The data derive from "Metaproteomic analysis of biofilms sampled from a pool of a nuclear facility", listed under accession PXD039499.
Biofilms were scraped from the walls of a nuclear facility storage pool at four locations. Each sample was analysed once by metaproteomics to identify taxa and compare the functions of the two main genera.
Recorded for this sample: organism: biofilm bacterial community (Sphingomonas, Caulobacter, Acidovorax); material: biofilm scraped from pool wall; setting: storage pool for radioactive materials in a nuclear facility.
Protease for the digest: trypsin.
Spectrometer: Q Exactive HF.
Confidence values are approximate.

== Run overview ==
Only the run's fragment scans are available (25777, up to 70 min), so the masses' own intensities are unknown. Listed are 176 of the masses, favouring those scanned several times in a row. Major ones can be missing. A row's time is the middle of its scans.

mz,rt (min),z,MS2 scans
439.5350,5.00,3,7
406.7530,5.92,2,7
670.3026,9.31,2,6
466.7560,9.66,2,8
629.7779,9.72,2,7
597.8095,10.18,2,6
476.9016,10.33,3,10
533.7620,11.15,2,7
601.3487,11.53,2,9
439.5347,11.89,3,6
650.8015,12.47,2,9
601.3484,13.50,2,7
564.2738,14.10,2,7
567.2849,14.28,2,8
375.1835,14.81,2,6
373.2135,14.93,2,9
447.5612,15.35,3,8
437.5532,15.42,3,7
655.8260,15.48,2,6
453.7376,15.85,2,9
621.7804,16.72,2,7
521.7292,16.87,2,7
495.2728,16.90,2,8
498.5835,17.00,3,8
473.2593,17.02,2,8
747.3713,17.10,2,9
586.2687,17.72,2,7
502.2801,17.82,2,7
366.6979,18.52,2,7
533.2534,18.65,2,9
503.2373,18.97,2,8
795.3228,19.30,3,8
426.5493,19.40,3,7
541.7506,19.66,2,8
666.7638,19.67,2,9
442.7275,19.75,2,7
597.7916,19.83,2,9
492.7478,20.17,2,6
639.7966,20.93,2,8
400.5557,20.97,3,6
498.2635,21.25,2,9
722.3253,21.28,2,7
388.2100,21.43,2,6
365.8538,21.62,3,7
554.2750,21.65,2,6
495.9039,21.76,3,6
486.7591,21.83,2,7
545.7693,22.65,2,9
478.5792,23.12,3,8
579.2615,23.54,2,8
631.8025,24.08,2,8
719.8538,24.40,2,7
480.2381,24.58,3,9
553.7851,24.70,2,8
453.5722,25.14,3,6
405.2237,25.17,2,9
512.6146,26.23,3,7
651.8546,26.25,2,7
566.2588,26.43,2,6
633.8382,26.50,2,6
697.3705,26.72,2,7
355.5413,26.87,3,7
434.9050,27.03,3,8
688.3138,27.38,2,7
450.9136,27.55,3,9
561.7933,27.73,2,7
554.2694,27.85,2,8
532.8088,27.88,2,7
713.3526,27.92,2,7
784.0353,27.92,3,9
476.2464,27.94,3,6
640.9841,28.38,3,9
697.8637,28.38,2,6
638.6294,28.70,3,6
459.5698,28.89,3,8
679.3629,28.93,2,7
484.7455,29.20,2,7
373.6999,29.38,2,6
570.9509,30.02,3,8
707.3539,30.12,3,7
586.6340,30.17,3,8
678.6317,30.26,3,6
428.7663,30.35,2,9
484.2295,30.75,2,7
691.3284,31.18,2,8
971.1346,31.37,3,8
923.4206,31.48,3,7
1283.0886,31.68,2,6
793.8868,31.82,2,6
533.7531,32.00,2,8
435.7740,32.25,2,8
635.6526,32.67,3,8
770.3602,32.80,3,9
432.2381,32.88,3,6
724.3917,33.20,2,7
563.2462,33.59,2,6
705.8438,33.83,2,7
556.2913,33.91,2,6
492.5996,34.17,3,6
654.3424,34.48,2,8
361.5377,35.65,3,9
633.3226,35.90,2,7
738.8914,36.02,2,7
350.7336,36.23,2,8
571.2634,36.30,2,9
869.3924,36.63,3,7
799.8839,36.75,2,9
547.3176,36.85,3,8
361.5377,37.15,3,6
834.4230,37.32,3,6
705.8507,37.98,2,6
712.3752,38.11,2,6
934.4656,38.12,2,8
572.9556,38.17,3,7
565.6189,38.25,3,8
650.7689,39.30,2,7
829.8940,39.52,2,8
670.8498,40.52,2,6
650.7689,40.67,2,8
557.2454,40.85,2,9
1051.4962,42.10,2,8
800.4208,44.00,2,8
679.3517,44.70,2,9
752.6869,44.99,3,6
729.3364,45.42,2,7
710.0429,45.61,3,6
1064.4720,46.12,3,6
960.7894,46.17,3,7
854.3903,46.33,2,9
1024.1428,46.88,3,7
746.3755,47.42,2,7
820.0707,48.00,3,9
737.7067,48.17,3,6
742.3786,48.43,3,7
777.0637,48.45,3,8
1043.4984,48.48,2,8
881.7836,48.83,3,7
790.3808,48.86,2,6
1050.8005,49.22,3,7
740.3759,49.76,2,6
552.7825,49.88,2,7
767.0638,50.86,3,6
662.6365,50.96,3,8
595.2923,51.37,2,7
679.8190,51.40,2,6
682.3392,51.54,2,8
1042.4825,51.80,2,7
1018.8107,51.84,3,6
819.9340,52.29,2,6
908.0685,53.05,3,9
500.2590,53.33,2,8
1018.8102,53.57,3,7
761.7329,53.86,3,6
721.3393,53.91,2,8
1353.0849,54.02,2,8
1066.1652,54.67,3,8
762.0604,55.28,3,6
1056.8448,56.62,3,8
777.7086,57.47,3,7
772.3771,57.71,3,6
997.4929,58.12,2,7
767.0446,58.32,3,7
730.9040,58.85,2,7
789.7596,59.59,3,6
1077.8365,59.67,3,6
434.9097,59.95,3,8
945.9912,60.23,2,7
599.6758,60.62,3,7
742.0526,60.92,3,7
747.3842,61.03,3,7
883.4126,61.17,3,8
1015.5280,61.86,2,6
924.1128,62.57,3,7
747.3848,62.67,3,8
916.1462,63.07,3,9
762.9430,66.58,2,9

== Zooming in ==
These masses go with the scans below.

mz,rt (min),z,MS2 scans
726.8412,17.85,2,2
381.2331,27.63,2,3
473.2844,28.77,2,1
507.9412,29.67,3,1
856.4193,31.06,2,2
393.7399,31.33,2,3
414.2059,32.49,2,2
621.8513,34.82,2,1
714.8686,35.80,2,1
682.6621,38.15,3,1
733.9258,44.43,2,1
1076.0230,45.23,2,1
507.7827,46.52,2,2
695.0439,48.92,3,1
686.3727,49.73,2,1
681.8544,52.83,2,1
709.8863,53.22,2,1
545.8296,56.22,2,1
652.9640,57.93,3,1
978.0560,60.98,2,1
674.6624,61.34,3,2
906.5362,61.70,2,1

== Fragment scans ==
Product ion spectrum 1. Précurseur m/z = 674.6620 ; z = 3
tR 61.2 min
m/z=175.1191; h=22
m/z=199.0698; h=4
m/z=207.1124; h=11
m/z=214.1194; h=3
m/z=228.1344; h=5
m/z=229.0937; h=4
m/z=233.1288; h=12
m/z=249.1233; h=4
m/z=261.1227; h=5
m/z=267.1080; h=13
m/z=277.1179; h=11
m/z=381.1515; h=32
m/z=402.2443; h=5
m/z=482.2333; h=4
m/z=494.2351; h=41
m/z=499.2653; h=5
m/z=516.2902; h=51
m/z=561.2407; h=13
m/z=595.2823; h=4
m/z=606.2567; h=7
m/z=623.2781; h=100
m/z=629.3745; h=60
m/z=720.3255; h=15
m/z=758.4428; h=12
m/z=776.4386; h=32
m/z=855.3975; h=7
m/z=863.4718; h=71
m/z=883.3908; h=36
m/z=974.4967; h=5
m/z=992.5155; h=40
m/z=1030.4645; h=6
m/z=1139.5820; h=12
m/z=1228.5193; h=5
First choice: not identified

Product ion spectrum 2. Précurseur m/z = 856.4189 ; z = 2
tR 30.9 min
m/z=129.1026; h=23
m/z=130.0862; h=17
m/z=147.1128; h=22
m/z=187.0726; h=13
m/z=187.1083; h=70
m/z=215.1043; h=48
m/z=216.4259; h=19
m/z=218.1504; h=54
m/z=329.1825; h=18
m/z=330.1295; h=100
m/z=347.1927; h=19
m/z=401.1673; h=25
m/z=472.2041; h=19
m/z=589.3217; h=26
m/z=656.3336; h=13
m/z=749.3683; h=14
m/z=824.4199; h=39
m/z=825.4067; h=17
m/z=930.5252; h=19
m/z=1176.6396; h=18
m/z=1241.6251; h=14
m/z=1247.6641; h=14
First choice: DVDAAYM(+15.99)NKVELEAK
Est. probability: 80%
Other possibilities: DVDAAYM(+15.99)NKVELQ(+0.98)AK (10%)
Fragment annotation, taking the likeliest candidate: 129.1026: y1-H2O | 130.0862: y1-NH3 | 147.1128: y1 | 187.0726: DA internal | 187.1083: a2 | 215.1043: b2 | 218.1504: y2 | 329.1825: y3-H2O | 330.1295: b3 | 347.1927: y3 | 401.1673: b4 | 472.2041: b5 | 589.3217: y5 | 656.3336: y11²⁺ | 749.3683: y13²⁺ | 824.4199: prec-CH4SO²⁺ | 930.5252: y8 | 1247.6641: y11-CH4SO

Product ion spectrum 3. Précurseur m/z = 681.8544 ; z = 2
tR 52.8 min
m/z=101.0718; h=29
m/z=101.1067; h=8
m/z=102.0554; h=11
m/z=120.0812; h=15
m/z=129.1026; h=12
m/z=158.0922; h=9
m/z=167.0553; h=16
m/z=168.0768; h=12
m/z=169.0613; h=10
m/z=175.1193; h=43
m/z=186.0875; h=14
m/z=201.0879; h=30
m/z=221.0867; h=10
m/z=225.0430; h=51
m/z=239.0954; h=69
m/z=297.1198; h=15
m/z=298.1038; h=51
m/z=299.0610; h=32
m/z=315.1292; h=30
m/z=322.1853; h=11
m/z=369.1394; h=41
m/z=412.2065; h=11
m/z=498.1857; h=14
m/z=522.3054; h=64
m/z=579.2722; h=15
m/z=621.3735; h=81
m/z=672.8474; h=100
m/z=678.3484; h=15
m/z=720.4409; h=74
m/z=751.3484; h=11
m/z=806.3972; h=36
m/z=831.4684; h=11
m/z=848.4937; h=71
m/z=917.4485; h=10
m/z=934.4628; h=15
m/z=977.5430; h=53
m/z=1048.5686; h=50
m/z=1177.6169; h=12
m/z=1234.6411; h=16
First choice: QGEAEQVVSLFR
Est. probability: 99%
Fragment annotation: 101.0718: a1 | 102.0554: Imm-E | 120.0812: Imm-F | 158.0922: a2 | 168.0768: b2-H2O | 169.0613: b2-NH3 | 175.1193: y1 | 186.0875: b2 | 201.0879: EA internal | 297.1198: b3-H2O | 298.1038: b3-NH3 | 315.1292: b3 | 322.1853: y2 | 369.1394: b4-NH3 | 498.1857: b5-NH3 | 522.3054: y4 | 621.3735: y5 | 672.8474: prec-H2O²⁺ | 720.4409: y6 | 831.4684: y7-NH3 | 848.4937: y7 | 977.5430: y8 | 1048.5686: y9 | 1177.6169: y10 | 1234.6411: y11

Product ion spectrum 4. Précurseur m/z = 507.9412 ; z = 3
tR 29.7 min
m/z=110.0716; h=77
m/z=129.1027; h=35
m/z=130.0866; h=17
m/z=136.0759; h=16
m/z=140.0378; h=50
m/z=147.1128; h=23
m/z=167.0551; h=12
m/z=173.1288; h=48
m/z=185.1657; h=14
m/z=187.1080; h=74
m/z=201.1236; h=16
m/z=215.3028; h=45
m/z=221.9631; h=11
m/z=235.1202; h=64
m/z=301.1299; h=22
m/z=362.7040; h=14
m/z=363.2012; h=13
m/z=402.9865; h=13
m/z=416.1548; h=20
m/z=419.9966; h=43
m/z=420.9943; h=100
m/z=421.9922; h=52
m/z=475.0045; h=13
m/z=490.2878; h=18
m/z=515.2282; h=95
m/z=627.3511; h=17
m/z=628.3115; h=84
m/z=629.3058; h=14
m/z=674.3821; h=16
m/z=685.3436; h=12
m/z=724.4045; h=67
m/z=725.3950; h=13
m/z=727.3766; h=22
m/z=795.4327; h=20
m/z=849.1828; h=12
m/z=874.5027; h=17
First choice: HYDVIVAPHITEK
Est. probability: 99%
Fragment annotation: 110.0716: Imm-H | 129.1027: y1-H2O | 130.0866: y1-NH3 | 136.0759: Imm-Y | 147.1128: y1 | 235.1202: PH internal | 301.1299: b2 | 362.7040: y6²⁺ | 416.1548: b3 | 490.2878: y4 | 515.2282: b4 | 627.3511: y5 | 628.3115: b5 | 724.4045: y6 | 727.3766: b6 | 795.4327: y7

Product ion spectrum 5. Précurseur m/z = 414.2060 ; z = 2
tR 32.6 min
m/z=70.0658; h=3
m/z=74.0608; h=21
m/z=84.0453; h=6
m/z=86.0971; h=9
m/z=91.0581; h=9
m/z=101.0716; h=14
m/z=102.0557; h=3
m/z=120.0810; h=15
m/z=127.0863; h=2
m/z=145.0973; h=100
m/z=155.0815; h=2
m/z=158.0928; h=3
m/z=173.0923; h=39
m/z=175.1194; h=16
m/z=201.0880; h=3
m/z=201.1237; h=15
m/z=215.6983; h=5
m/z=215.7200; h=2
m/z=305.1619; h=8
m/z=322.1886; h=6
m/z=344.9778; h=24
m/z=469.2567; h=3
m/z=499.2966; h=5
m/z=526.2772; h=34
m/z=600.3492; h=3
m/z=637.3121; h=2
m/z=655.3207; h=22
First choice: TAEGFFR
Est. probability: 99%
Fragment annotation: 74.0608: a1 | 84.0453: Imm-E-H2O | 102.0557: Imm-E | 120.0810: Imm-F | 145.0973: a2 | 155.0815: b2-H2O | 158.0928: y1-NH3 | 173.0923: b2 | 175.1194: y1 | 201.0880: AE internal | 305.1619: y2-NH3 | 322.1886: y2 | 469.2567: y3 | 526.2772: y4 | 637.3121: y5-H2O | 655.3207: y5

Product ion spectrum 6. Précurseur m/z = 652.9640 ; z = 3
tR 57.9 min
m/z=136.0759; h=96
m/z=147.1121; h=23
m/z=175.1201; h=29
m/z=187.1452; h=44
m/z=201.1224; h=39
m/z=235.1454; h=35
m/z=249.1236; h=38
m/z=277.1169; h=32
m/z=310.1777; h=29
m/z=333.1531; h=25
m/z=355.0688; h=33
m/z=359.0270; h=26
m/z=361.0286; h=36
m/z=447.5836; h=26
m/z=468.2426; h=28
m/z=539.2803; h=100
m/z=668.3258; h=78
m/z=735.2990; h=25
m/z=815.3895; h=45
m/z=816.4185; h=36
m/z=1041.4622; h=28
First choice: NSFANFAFENFEAASYK
Est. probability: 90%
Fragment annotation: 136.0759: Imm-Y | 147.1121: y1 | 249.1236: FE-CO internal | 277.1169: FE internal | 310.1777: y2 | 333.1531: FAN internal | 468.2426: y4 | 539.2803: y5 | 668.3258: y6 | 815.3895: y7

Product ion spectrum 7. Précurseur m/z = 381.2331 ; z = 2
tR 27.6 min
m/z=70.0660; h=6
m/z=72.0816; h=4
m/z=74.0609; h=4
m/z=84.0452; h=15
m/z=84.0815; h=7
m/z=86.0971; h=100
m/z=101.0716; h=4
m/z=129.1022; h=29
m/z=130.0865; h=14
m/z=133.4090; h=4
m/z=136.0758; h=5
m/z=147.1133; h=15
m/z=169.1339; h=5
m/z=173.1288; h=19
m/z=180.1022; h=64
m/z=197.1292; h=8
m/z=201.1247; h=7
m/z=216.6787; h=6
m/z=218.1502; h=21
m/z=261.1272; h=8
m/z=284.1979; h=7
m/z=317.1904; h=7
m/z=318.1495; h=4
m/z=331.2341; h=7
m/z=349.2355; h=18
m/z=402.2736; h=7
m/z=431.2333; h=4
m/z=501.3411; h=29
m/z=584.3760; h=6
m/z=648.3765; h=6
First choice: LM(+15.99)VALAK
Est. probability: 95%
Fragment annotation: 72.0816: Imm-V | 84.0815: Imm-K-NH3 | 86.0971: Imm-L/I | 129.1022: y1-H2O | 130.0865: y1-NH3 | 147.1133: y1 | 197.1292: b2-CH4SO | 201.1247: y2-NH3 | 218.1502: y2 | 261.1272: b2 | 284.1979: VAL internal | 318.1495: M(+15.99)VA internal | 331.2341: y3 | 349.2355: prec-CH4SO²⁺ | 402.2736: y4 | 431.2333: b4 | 501.3411: y5 | 584.3760: y6-CH4SO | 648.3765: y6

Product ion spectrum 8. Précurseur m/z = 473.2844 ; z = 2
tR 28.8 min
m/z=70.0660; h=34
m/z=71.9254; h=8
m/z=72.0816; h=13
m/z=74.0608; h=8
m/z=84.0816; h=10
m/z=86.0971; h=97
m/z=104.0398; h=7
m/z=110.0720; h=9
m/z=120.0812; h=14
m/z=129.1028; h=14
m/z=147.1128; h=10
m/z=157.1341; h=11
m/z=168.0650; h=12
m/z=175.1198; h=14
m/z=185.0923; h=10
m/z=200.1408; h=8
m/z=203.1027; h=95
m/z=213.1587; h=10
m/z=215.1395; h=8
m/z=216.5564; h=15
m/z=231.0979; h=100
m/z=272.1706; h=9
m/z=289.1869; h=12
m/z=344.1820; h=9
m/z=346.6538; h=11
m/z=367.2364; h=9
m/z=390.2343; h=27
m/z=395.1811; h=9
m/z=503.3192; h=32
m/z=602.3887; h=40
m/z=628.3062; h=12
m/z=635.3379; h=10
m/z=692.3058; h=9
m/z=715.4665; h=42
First choice: TEIVITAAK
Est. probability: 99%
Fragment annotation: 72.0816: Imm-V | 74.0608: a1 | 84.0816: Imm-K-NH3 | 86.0971: Imm-L/I | 129.1028: y1-H2O | 147.1128: y1 | 200.1408: y2-H2O | 203.1027: a2 | 213.1587: IV internal | 215.1395: IT internal | 231.0979: b2 | 289.1869: y3 | 344.1820: b3 | 390.2343: y4 | 503.3192: y5 | 602.3887: y6 | 715.4665: y7

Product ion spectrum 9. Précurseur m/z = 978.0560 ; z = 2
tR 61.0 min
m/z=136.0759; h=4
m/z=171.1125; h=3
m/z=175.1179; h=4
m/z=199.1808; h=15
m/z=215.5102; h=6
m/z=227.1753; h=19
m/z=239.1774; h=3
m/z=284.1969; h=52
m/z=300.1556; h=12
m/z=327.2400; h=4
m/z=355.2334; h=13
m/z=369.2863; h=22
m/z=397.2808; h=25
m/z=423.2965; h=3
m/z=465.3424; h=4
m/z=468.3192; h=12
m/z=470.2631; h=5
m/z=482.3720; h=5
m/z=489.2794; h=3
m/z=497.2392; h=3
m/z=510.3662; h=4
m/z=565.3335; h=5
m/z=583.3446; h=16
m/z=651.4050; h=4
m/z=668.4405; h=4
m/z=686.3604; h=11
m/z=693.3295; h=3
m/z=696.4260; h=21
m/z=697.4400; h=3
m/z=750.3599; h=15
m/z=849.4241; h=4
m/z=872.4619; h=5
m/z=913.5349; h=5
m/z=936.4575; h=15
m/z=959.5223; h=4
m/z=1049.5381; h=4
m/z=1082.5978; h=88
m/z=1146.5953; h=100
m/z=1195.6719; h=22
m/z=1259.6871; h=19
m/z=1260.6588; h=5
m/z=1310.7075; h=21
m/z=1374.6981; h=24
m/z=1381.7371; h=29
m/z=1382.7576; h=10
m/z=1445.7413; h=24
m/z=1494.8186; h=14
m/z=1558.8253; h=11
First choice: LIGLLADLPLSVGGM(+15.99)TVNR
Est. probability: 99%
Fragment annotation: 171.1125: IG internal | 175.1179: y1 | 199.1808: a2 | 227.1753: b2 | 284.1969: b3 | 300.1556: LAD internal | 355.2334: GLLA internal | 369.2863: a4 | 397.2808: b4 | 482.3720: a5 | 489.2794: y4 | 510.3662: b5 | 686.3604: y7-CH4SO | 693.3295: y6 | 696.4260: b7 | 750.3599: y7 | 849.4241: y8 | 872.4619: y9-CH4SO | 936.4575: y9 | 1049.5381: y10 | 1082.5978: y11-CH4SO | 1146.5953: y11 | 1195.6719: y12-CH4SO | 1259.6871: y12 | 1310.7075: y13-CH4SO | 1374.6981: y13 | 1381.7371: y14-CH4SO | 1445.7413: y14 | 1494.8186: y15-CH4SO | 1558.8253: y15

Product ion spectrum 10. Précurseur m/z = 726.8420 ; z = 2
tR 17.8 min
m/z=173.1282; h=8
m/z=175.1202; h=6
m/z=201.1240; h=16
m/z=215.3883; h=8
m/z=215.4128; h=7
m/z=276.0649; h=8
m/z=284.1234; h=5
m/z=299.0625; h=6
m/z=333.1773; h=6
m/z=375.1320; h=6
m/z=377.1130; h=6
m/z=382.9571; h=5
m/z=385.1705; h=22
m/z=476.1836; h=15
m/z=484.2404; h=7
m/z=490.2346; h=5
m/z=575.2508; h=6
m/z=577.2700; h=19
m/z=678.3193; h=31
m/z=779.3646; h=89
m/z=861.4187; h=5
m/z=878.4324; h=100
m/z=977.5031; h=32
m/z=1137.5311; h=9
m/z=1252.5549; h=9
First choice: VTDC(+57.02)VVTTSSNNR
Est. probability: 99%
Fragment annotation: 173.1282: a2 | 175.1202: y1 | 201.1240: b2 | 276.0649: DC(+57.02) internal | 375.1320: DC(+57.02)V internal | 377.1130: TDC(+57.02) internal | 476.1836: b4 | 490.2346: y4 | 575.2508: b5 | 577.2700: y5 | 678.3193: y6 | 779.3646: y7 | 861.4187: y8-NH3 | 878.4324: y8 | 977.5031: y9 | 1137.5311: y10 | 1252.5549: y11

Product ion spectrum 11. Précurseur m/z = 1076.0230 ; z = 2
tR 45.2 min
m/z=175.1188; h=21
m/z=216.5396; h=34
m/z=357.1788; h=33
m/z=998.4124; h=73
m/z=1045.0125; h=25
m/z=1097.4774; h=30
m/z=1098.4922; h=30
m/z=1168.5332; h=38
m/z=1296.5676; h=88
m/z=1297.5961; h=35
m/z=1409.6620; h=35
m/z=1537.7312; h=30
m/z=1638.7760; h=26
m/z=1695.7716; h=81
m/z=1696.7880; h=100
First choice: AGIDVGTQIQAVNGESYTGDR
Est. probability: 99%
Fragment annotation: 175.1188: y1 | 357.1788: b4 | 998.4124: y9 | 1097.4774: y10 | 1168.5332: y11 | 1296.5676: y12 | 1409.6620: y13 | 1537.7312: y14 | 1638.7760: y15 | 1695.7716: y16 | 1696.7880: y16+i

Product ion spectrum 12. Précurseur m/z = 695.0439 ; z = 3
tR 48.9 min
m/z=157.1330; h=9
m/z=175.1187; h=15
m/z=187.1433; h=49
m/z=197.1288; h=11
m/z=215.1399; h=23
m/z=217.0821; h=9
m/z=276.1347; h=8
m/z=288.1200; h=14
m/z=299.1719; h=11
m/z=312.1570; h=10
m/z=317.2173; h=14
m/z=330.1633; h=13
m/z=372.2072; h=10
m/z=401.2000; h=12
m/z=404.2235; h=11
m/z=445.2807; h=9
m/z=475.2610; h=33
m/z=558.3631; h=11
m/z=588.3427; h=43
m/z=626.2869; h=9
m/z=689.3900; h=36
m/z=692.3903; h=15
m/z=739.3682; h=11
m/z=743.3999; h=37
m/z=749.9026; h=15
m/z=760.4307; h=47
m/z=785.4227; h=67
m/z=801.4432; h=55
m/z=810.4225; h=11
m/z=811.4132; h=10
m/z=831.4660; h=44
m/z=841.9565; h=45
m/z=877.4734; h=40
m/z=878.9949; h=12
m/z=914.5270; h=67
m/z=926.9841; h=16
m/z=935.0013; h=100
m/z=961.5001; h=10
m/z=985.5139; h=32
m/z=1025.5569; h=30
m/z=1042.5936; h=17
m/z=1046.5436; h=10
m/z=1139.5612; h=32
First choice: LTDALADRGPEIAATLAQTR
Est. probability: 99%
Fragment annotation: 175.1187: y1 | 187.1433: a2 | 197.1288: b2-H2O | 215.1399: b2 | 217.0821: TD internal | 288.1200: TDA internal | 312.1570: b3-H2O | 330.1633: b3 | 372.2072: y7-NH3²⁺ | 401.2000: b4 | 404.2235: y3 | 475.2610: y4 | 588.3427: y5 | 689.3900: y6 | 692.3903: y13²⁺ | 743.3999: y7-NH3 | 749.9026: y14²⁺ | 760.4307: y7 | 785.4227: y15²⁺ | 831.4660: y8 | 841.9565: y16²⁺ | 877.4734: y17²⁺ | 935.0013: y18²⁺ | 985.5139: y19²⁺ | 1139.5612: b11
Probably mixed in: GGSFQLNELQGLK (2+), giving 317.2173: y3 | 558.3631: y5 | 801.4432: y7 | 914.5270: y8

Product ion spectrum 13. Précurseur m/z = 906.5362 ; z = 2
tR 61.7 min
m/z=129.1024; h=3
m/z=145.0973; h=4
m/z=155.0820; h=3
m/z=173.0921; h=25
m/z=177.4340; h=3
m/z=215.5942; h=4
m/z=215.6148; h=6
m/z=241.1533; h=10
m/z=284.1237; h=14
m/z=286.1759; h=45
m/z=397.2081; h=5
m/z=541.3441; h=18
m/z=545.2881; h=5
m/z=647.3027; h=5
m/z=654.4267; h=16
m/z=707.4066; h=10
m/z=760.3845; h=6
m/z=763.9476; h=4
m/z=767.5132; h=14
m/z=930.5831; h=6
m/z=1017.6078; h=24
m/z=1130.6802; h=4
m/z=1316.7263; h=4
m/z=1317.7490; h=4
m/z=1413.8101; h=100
First choice: TALLPGEISYILPVIGR
Est. probability: 99%
Fragment annotation: 145.0973: a2 | 155.0820: b2-H2O | 173.0921: b2 | 284.1237: PGE internal | 286.1759: b3 | 397.2081: LPGE internal | 541.3441: y5 | 647.3027: PGEISY internal | 654.4267: y6 | 707.4066: y13²⁺ | 763.9476: y14²⁺ | 767.5132: y7 | 930.5831: y8 | 1017.6078: y9 | 1130.6802: y10 | 1413.8101: y13

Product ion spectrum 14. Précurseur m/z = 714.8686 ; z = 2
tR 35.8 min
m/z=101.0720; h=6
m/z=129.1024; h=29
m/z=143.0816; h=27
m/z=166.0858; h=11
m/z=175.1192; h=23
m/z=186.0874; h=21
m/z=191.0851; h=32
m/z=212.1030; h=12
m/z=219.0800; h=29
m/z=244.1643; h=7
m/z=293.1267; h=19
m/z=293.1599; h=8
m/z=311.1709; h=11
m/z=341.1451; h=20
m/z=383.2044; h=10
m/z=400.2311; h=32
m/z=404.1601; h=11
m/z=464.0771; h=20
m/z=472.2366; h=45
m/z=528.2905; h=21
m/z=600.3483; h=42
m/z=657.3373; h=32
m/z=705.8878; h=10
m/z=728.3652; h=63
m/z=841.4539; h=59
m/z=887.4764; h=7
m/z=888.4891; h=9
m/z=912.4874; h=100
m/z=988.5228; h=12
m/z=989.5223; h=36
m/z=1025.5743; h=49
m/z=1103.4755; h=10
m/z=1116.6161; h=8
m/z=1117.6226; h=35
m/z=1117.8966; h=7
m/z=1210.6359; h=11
First choice: SMGQLALAEQPQR
Est. probability: 99%
Fragment annotation: 101.0720: Imm-Q | 175.1192: y1 | 186.0874: GQ internal | 191.0851: a2 | 219.0800: b2 | 383.2044: y3-NH3 | 400.2311: y3 | 404.1601: b4 | 528.2905: y4 | 657.3373: y5 | 728.3652: y6 | 841.4539: y7 | 912.4874: y8 | 1025.5743: y9

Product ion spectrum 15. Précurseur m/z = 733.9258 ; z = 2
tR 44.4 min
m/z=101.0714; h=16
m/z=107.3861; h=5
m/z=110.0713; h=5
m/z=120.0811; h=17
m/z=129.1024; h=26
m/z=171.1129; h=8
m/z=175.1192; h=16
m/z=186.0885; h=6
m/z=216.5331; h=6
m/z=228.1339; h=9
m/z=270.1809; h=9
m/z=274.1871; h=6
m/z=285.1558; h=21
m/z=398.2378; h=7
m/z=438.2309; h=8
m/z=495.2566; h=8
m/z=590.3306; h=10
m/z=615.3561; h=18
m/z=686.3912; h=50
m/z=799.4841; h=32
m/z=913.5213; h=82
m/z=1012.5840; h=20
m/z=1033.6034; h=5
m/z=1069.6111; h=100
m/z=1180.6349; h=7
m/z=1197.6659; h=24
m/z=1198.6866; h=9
First choice: IGVQGVNLANQVVR
Est. probability: 99%
Fragment annotation: 101.0714: Imm-Q | 171.1129: b2 | 175.1192: y1 | 186.0885: QG internal | 228.1339: VQ internal | 270.1809: b3 | 274.1871: y2 | 285.1558: GVQ internal | 398.2378: b4 | 438.2309: b5-NH3 | 615.3561: y5 | 686.3912: y6 | 799.4841: y7 | 913.5213: y8 | 1012.5840: y9 | 1069.6111: y10 | 1180.6349: y11-NH3 | 1197.6659: y11

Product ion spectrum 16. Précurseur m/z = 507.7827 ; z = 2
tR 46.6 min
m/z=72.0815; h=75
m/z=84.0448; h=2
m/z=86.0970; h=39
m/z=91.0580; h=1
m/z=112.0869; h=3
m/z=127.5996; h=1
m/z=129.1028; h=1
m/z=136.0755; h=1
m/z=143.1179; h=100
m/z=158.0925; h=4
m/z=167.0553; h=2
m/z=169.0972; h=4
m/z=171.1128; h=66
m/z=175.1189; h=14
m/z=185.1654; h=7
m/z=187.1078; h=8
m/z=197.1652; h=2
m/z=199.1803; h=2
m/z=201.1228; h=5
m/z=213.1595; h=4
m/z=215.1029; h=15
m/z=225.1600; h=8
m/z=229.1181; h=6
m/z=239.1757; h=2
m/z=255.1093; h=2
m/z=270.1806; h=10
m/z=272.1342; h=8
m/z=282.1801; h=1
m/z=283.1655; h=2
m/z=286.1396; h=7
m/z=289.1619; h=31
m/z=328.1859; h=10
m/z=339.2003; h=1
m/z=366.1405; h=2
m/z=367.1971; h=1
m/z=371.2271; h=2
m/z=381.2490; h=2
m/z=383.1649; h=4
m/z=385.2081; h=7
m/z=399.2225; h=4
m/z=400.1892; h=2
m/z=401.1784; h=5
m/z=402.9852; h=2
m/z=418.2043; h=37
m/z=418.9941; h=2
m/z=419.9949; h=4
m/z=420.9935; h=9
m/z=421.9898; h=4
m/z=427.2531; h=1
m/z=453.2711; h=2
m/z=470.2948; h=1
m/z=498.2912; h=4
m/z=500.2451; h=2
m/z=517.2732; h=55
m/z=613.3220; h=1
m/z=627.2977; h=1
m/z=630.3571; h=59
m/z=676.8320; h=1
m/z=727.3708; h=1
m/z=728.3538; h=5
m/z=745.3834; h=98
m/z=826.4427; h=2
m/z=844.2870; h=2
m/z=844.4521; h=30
First choice: GLVDLVENR
Est. probability: 99%
Fragment annotation: 72.0815: Imm-V | 84.0448: Imm-E-H2O | 86.0970: Imm-L/I | 112.0869: Imm-R-NH3 | 143.1179: a2 | 158.0925: y1-NH3 | 171.1128: b2 | 175.1189: y1 | 185.1654: LV-CO internal | 187.1078: VD-CO internal | 201.1228: DL-CO internal | 213.1595: LV internal | 215.1029: VD internal | 229.1181: DL internal | 270.1806: b3 | 272.1342: y2-NH3 | 289.1619: y2 | 328.1859: LVD internal | 367.1971: b4-H2O | 385.2081: b4 | 400.1892: y3-H2O | 401.1784: y3-NH3 | 418.2043: y3 | 427.2531: VDLV internal | 470.2948: a5 | 498.2912: b5 | 500.2451: y4-NH3 | 517.2732: y4 | 630.3571: y5 | 727.3708: y6-H2O | 728.3538: y6-NH3 | 745.3834: y6 | 826.4427: y7-H2O | 844.4521: y7

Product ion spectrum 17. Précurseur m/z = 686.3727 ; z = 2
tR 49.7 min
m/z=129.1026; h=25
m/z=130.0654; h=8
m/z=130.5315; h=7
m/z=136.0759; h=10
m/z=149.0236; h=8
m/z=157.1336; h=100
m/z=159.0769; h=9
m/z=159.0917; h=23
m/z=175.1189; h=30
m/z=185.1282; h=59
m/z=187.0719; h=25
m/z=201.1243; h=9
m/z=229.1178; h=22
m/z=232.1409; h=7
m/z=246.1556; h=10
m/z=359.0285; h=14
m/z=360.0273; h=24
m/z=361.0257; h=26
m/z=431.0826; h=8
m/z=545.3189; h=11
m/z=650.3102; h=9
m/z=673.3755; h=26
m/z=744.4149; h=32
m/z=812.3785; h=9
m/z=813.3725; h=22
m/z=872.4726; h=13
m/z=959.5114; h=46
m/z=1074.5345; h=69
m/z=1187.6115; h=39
First choice: AILDSQAQWLAR
Est. probability: 99%
Fragment annotation: 157.1336: a2 | 159.0917: Imm-W | 175.1189: y1 | 185.1282: b2 | 201.1243: LD-CO internal | 229.1178: LD internal | 246.1556: y2 | 545.3189: y4 | 673.3755: y5 | 744.4149: y6 | 872.4726: y7 | 959.5114: y8 | 1074.5345: y9 | 1187.6115: y10

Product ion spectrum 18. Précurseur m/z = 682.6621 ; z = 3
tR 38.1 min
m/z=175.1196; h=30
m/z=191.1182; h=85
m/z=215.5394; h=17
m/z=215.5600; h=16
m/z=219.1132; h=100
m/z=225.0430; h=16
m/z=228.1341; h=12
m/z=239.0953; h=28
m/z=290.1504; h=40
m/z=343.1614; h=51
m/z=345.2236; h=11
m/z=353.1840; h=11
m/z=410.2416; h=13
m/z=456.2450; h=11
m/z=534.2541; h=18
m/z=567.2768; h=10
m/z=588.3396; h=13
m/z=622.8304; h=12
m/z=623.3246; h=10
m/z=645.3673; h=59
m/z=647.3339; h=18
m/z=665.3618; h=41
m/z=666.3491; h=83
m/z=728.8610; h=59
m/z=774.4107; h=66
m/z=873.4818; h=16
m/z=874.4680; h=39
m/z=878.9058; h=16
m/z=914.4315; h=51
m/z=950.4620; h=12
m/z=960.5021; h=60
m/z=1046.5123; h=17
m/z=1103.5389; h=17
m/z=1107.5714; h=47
First choice: FAAANDPDHFSVEGSGVAVR
Est. probability: 99%
Fragment annotation: 175.1196: y1 | 191.1182: a2 | 219.1132: b2 | 228.1341: GVA internal | 290.1504: b3 | 345.2236: y3 | 588.3396: y6 | 622.8304: y12²⁺ | 645.3673: y7 | 728.8610: y14²⁺ | 774.4107: y8 | 873.4818: y9 | 878.9058: y17²⁺ | 914.4315: y18²⁺ | 960.5021: y10 | 1107.5714: y11

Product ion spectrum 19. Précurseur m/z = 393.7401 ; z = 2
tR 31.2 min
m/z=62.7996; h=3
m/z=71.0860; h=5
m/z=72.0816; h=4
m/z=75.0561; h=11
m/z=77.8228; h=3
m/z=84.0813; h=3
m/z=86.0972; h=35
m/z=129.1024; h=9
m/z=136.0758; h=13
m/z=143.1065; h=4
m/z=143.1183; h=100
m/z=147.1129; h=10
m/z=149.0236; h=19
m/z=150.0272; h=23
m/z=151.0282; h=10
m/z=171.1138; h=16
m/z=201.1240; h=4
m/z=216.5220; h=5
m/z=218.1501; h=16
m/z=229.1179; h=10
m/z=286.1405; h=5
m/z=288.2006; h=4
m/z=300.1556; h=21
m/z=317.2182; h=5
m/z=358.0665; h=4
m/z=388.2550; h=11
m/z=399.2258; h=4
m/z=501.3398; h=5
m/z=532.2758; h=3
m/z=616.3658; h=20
First choice: GIDIAVAK
Est. probability: 99%
Fragment annotation: 72.0816: Imm-V | 84.0813: Imm-K-NH3 | 86.0972: Imm-L/I | 129.1024: y1-H2O | 143.1183: a2 | 147.1129: y1 | 171.1138: b2 | 201.1240: y2-NH3 | 218.1501: y2 | 229.1179: ID internal | 286.1405: b3 | 300.1556: DIA internal | 317.2182: y3 | 388.2550: y4 | 399.2258: b4 | 501.3398: y5 | 616.3658: y6

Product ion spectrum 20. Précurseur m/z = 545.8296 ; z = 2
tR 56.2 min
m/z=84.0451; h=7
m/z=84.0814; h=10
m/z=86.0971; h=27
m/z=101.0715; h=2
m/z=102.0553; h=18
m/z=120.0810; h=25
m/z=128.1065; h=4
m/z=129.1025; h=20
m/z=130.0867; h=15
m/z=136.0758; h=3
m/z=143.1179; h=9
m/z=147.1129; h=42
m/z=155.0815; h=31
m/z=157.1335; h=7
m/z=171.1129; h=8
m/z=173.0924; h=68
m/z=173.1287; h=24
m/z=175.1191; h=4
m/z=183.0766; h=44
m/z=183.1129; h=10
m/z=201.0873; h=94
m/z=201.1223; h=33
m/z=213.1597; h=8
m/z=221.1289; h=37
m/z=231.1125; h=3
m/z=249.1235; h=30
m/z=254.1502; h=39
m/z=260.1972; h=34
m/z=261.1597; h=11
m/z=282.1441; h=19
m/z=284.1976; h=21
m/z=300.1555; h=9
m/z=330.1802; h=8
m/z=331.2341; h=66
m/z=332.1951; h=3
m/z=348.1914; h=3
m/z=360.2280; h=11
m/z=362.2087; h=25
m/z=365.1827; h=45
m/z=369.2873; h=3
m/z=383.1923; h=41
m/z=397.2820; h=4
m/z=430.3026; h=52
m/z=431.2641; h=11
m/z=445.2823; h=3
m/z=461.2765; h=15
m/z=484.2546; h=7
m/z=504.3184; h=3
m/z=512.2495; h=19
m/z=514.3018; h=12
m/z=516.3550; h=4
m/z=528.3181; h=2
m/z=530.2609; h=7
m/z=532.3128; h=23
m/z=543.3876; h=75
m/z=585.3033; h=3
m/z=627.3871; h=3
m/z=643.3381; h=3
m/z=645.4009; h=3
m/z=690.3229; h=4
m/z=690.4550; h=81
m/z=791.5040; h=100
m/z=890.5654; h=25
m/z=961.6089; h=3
First choice: EAVTFLVALK
Est. probability: 99%
Fragment annotation: 84.0451: Imm-E-H2O | 84.0814: Imm-K-NH3 | 86.0971: Imm-L/I | 102.0553: a1 | 120.0810: Imm-F | 129.1025: y1-H2O | 130.0867: y1-NH3 | 143.1179: AV-CO internal | 147.1129: y1 | 171.1129: AV internal | 173.0924: a2 | 173.1287: VT-CO internal | 183.0766: b2-H2O | 183.1129: VT-H2O internal | 201.0873: b2 | 201.1223: VT internal | 213.1597: LV internal | 221.1289: TF-CO internal | 231.1125: TF-H2O internal | 249.1235: TF internal | 260.1972: y2 | 261.1597: FL internal | 282.1441: b3-H2O | 284.1976: LVA internal | 300.1555: b3 | 330.1802: VTF-H2O internal | 331.2341: y3 | 348.1914: VTF internal | 360.2280: FLV internal | 362.2087: TFL internal | 383.1923: b4-H2O | 397.2820: LVAL internal | 430.3026: y4 | 431.2641: FLVA internal | 461.2765: VTFL internal | 530.2609: b5-H2O | 543.3876: y5 | 690.4550: y6 | 791.5040: y7 | 890.5654: y8 | 961.6089: y9

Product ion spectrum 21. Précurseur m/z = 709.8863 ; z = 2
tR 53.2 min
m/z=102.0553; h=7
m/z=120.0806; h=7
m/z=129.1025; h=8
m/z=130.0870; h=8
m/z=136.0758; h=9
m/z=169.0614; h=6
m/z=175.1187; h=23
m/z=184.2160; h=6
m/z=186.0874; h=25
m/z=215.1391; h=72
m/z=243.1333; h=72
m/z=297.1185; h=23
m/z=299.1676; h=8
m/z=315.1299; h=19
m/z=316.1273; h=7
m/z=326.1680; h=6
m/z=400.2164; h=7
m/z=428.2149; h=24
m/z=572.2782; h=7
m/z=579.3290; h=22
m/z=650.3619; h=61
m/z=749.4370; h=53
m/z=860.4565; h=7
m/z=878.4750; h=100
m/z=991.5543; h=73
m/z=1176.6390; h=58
First choice: IEGQLEVASVFAR
Est. probability: 99%
Fragment annotation: 102.0553: Imm-E | 120.0806: Imm-F | 175.1187: y1 | 186.0874: GQ internal | 215.1391: a2 | 243.1333: b2 | 297.1185: EGQ-H2O internal | 315.1299: EGQ internal | 400.2164: a4 | 428.2149: b4 | 579.3290: y5 | 650.3619: y6 | 749.4370: y7 | 860.4565: y8-H2O | 878.4750: y8 | 991.5543: y9 | 1176.6390: y11

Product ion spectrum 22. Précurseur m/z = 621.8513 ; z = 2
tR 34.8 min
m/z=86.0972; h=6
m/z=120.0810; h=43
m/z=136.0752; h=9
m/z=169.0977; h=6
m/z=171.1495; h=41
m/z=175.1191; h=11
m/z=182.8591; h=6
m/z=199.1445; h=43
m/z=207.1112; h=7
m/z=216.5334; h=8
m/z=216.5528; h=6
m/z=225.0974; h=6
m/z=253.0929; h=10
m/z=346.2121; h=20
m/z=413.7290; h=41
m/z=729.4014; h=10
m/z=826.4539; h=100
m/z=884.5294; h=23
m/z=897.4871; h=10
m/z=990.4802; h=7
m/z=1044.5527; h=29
First choice: VVFAPAQQNLR
Est. probability: 99%
Fragment annotation: 86.0972: Imm-L/I | 120.0810: Imm-F | 169.0977: AP internal | 171.1495: a2 | 175.1191: y1 | 199.1445: b2 | 346.2121: b3 | 413.7290: y7²⁺ | 729.4014: y6 | 826.4539: y7 | 897.4871: y8 | 1044.5527: y9

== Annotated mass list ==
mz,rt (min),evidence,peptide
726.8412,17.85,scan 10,VTDC(+57.02)VVTTSSNNR
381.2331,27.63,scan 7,LM(+15.99)VALAK
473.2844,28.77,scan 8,TEIVITAAK
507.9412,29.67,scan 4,HYDVIVAPHITEK
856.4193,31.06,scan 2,DVDAAYM(+15.99)NKVELEAK (uncertain)
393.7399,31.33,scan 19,GIDIAVAK
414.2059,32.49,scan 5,TAEGFFR
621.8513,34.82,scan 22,VVFAPAQQNLR
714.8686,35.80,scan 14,SMGQLALAEQPQR
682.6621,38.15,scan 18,FAAANDPDHFSVEGSGVAVR
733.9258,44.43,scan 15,IGVQGVNLANQVVR
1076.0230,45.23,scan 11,AGIDVGTQIQAVNGESYTGDR
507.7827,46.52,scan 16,GLVDLVENR
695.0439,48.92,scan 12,LTDALADRGPEIAATLAQTR
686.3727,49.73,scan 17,AILDSQAQWLAR
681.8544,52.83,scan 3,QGEAEQVVSLFR
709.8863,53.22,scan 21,IEGQLEVASVFAR
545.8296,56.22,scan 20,EAVTFLVALK
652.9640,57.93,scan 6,NSFANFAFENFEAASYK
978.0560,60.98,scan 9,LIGLLADLPLSVGGM(+15.99)TVNR
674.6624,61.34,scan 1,unknown
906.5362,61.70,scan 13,TALLPGEISYILPVIGR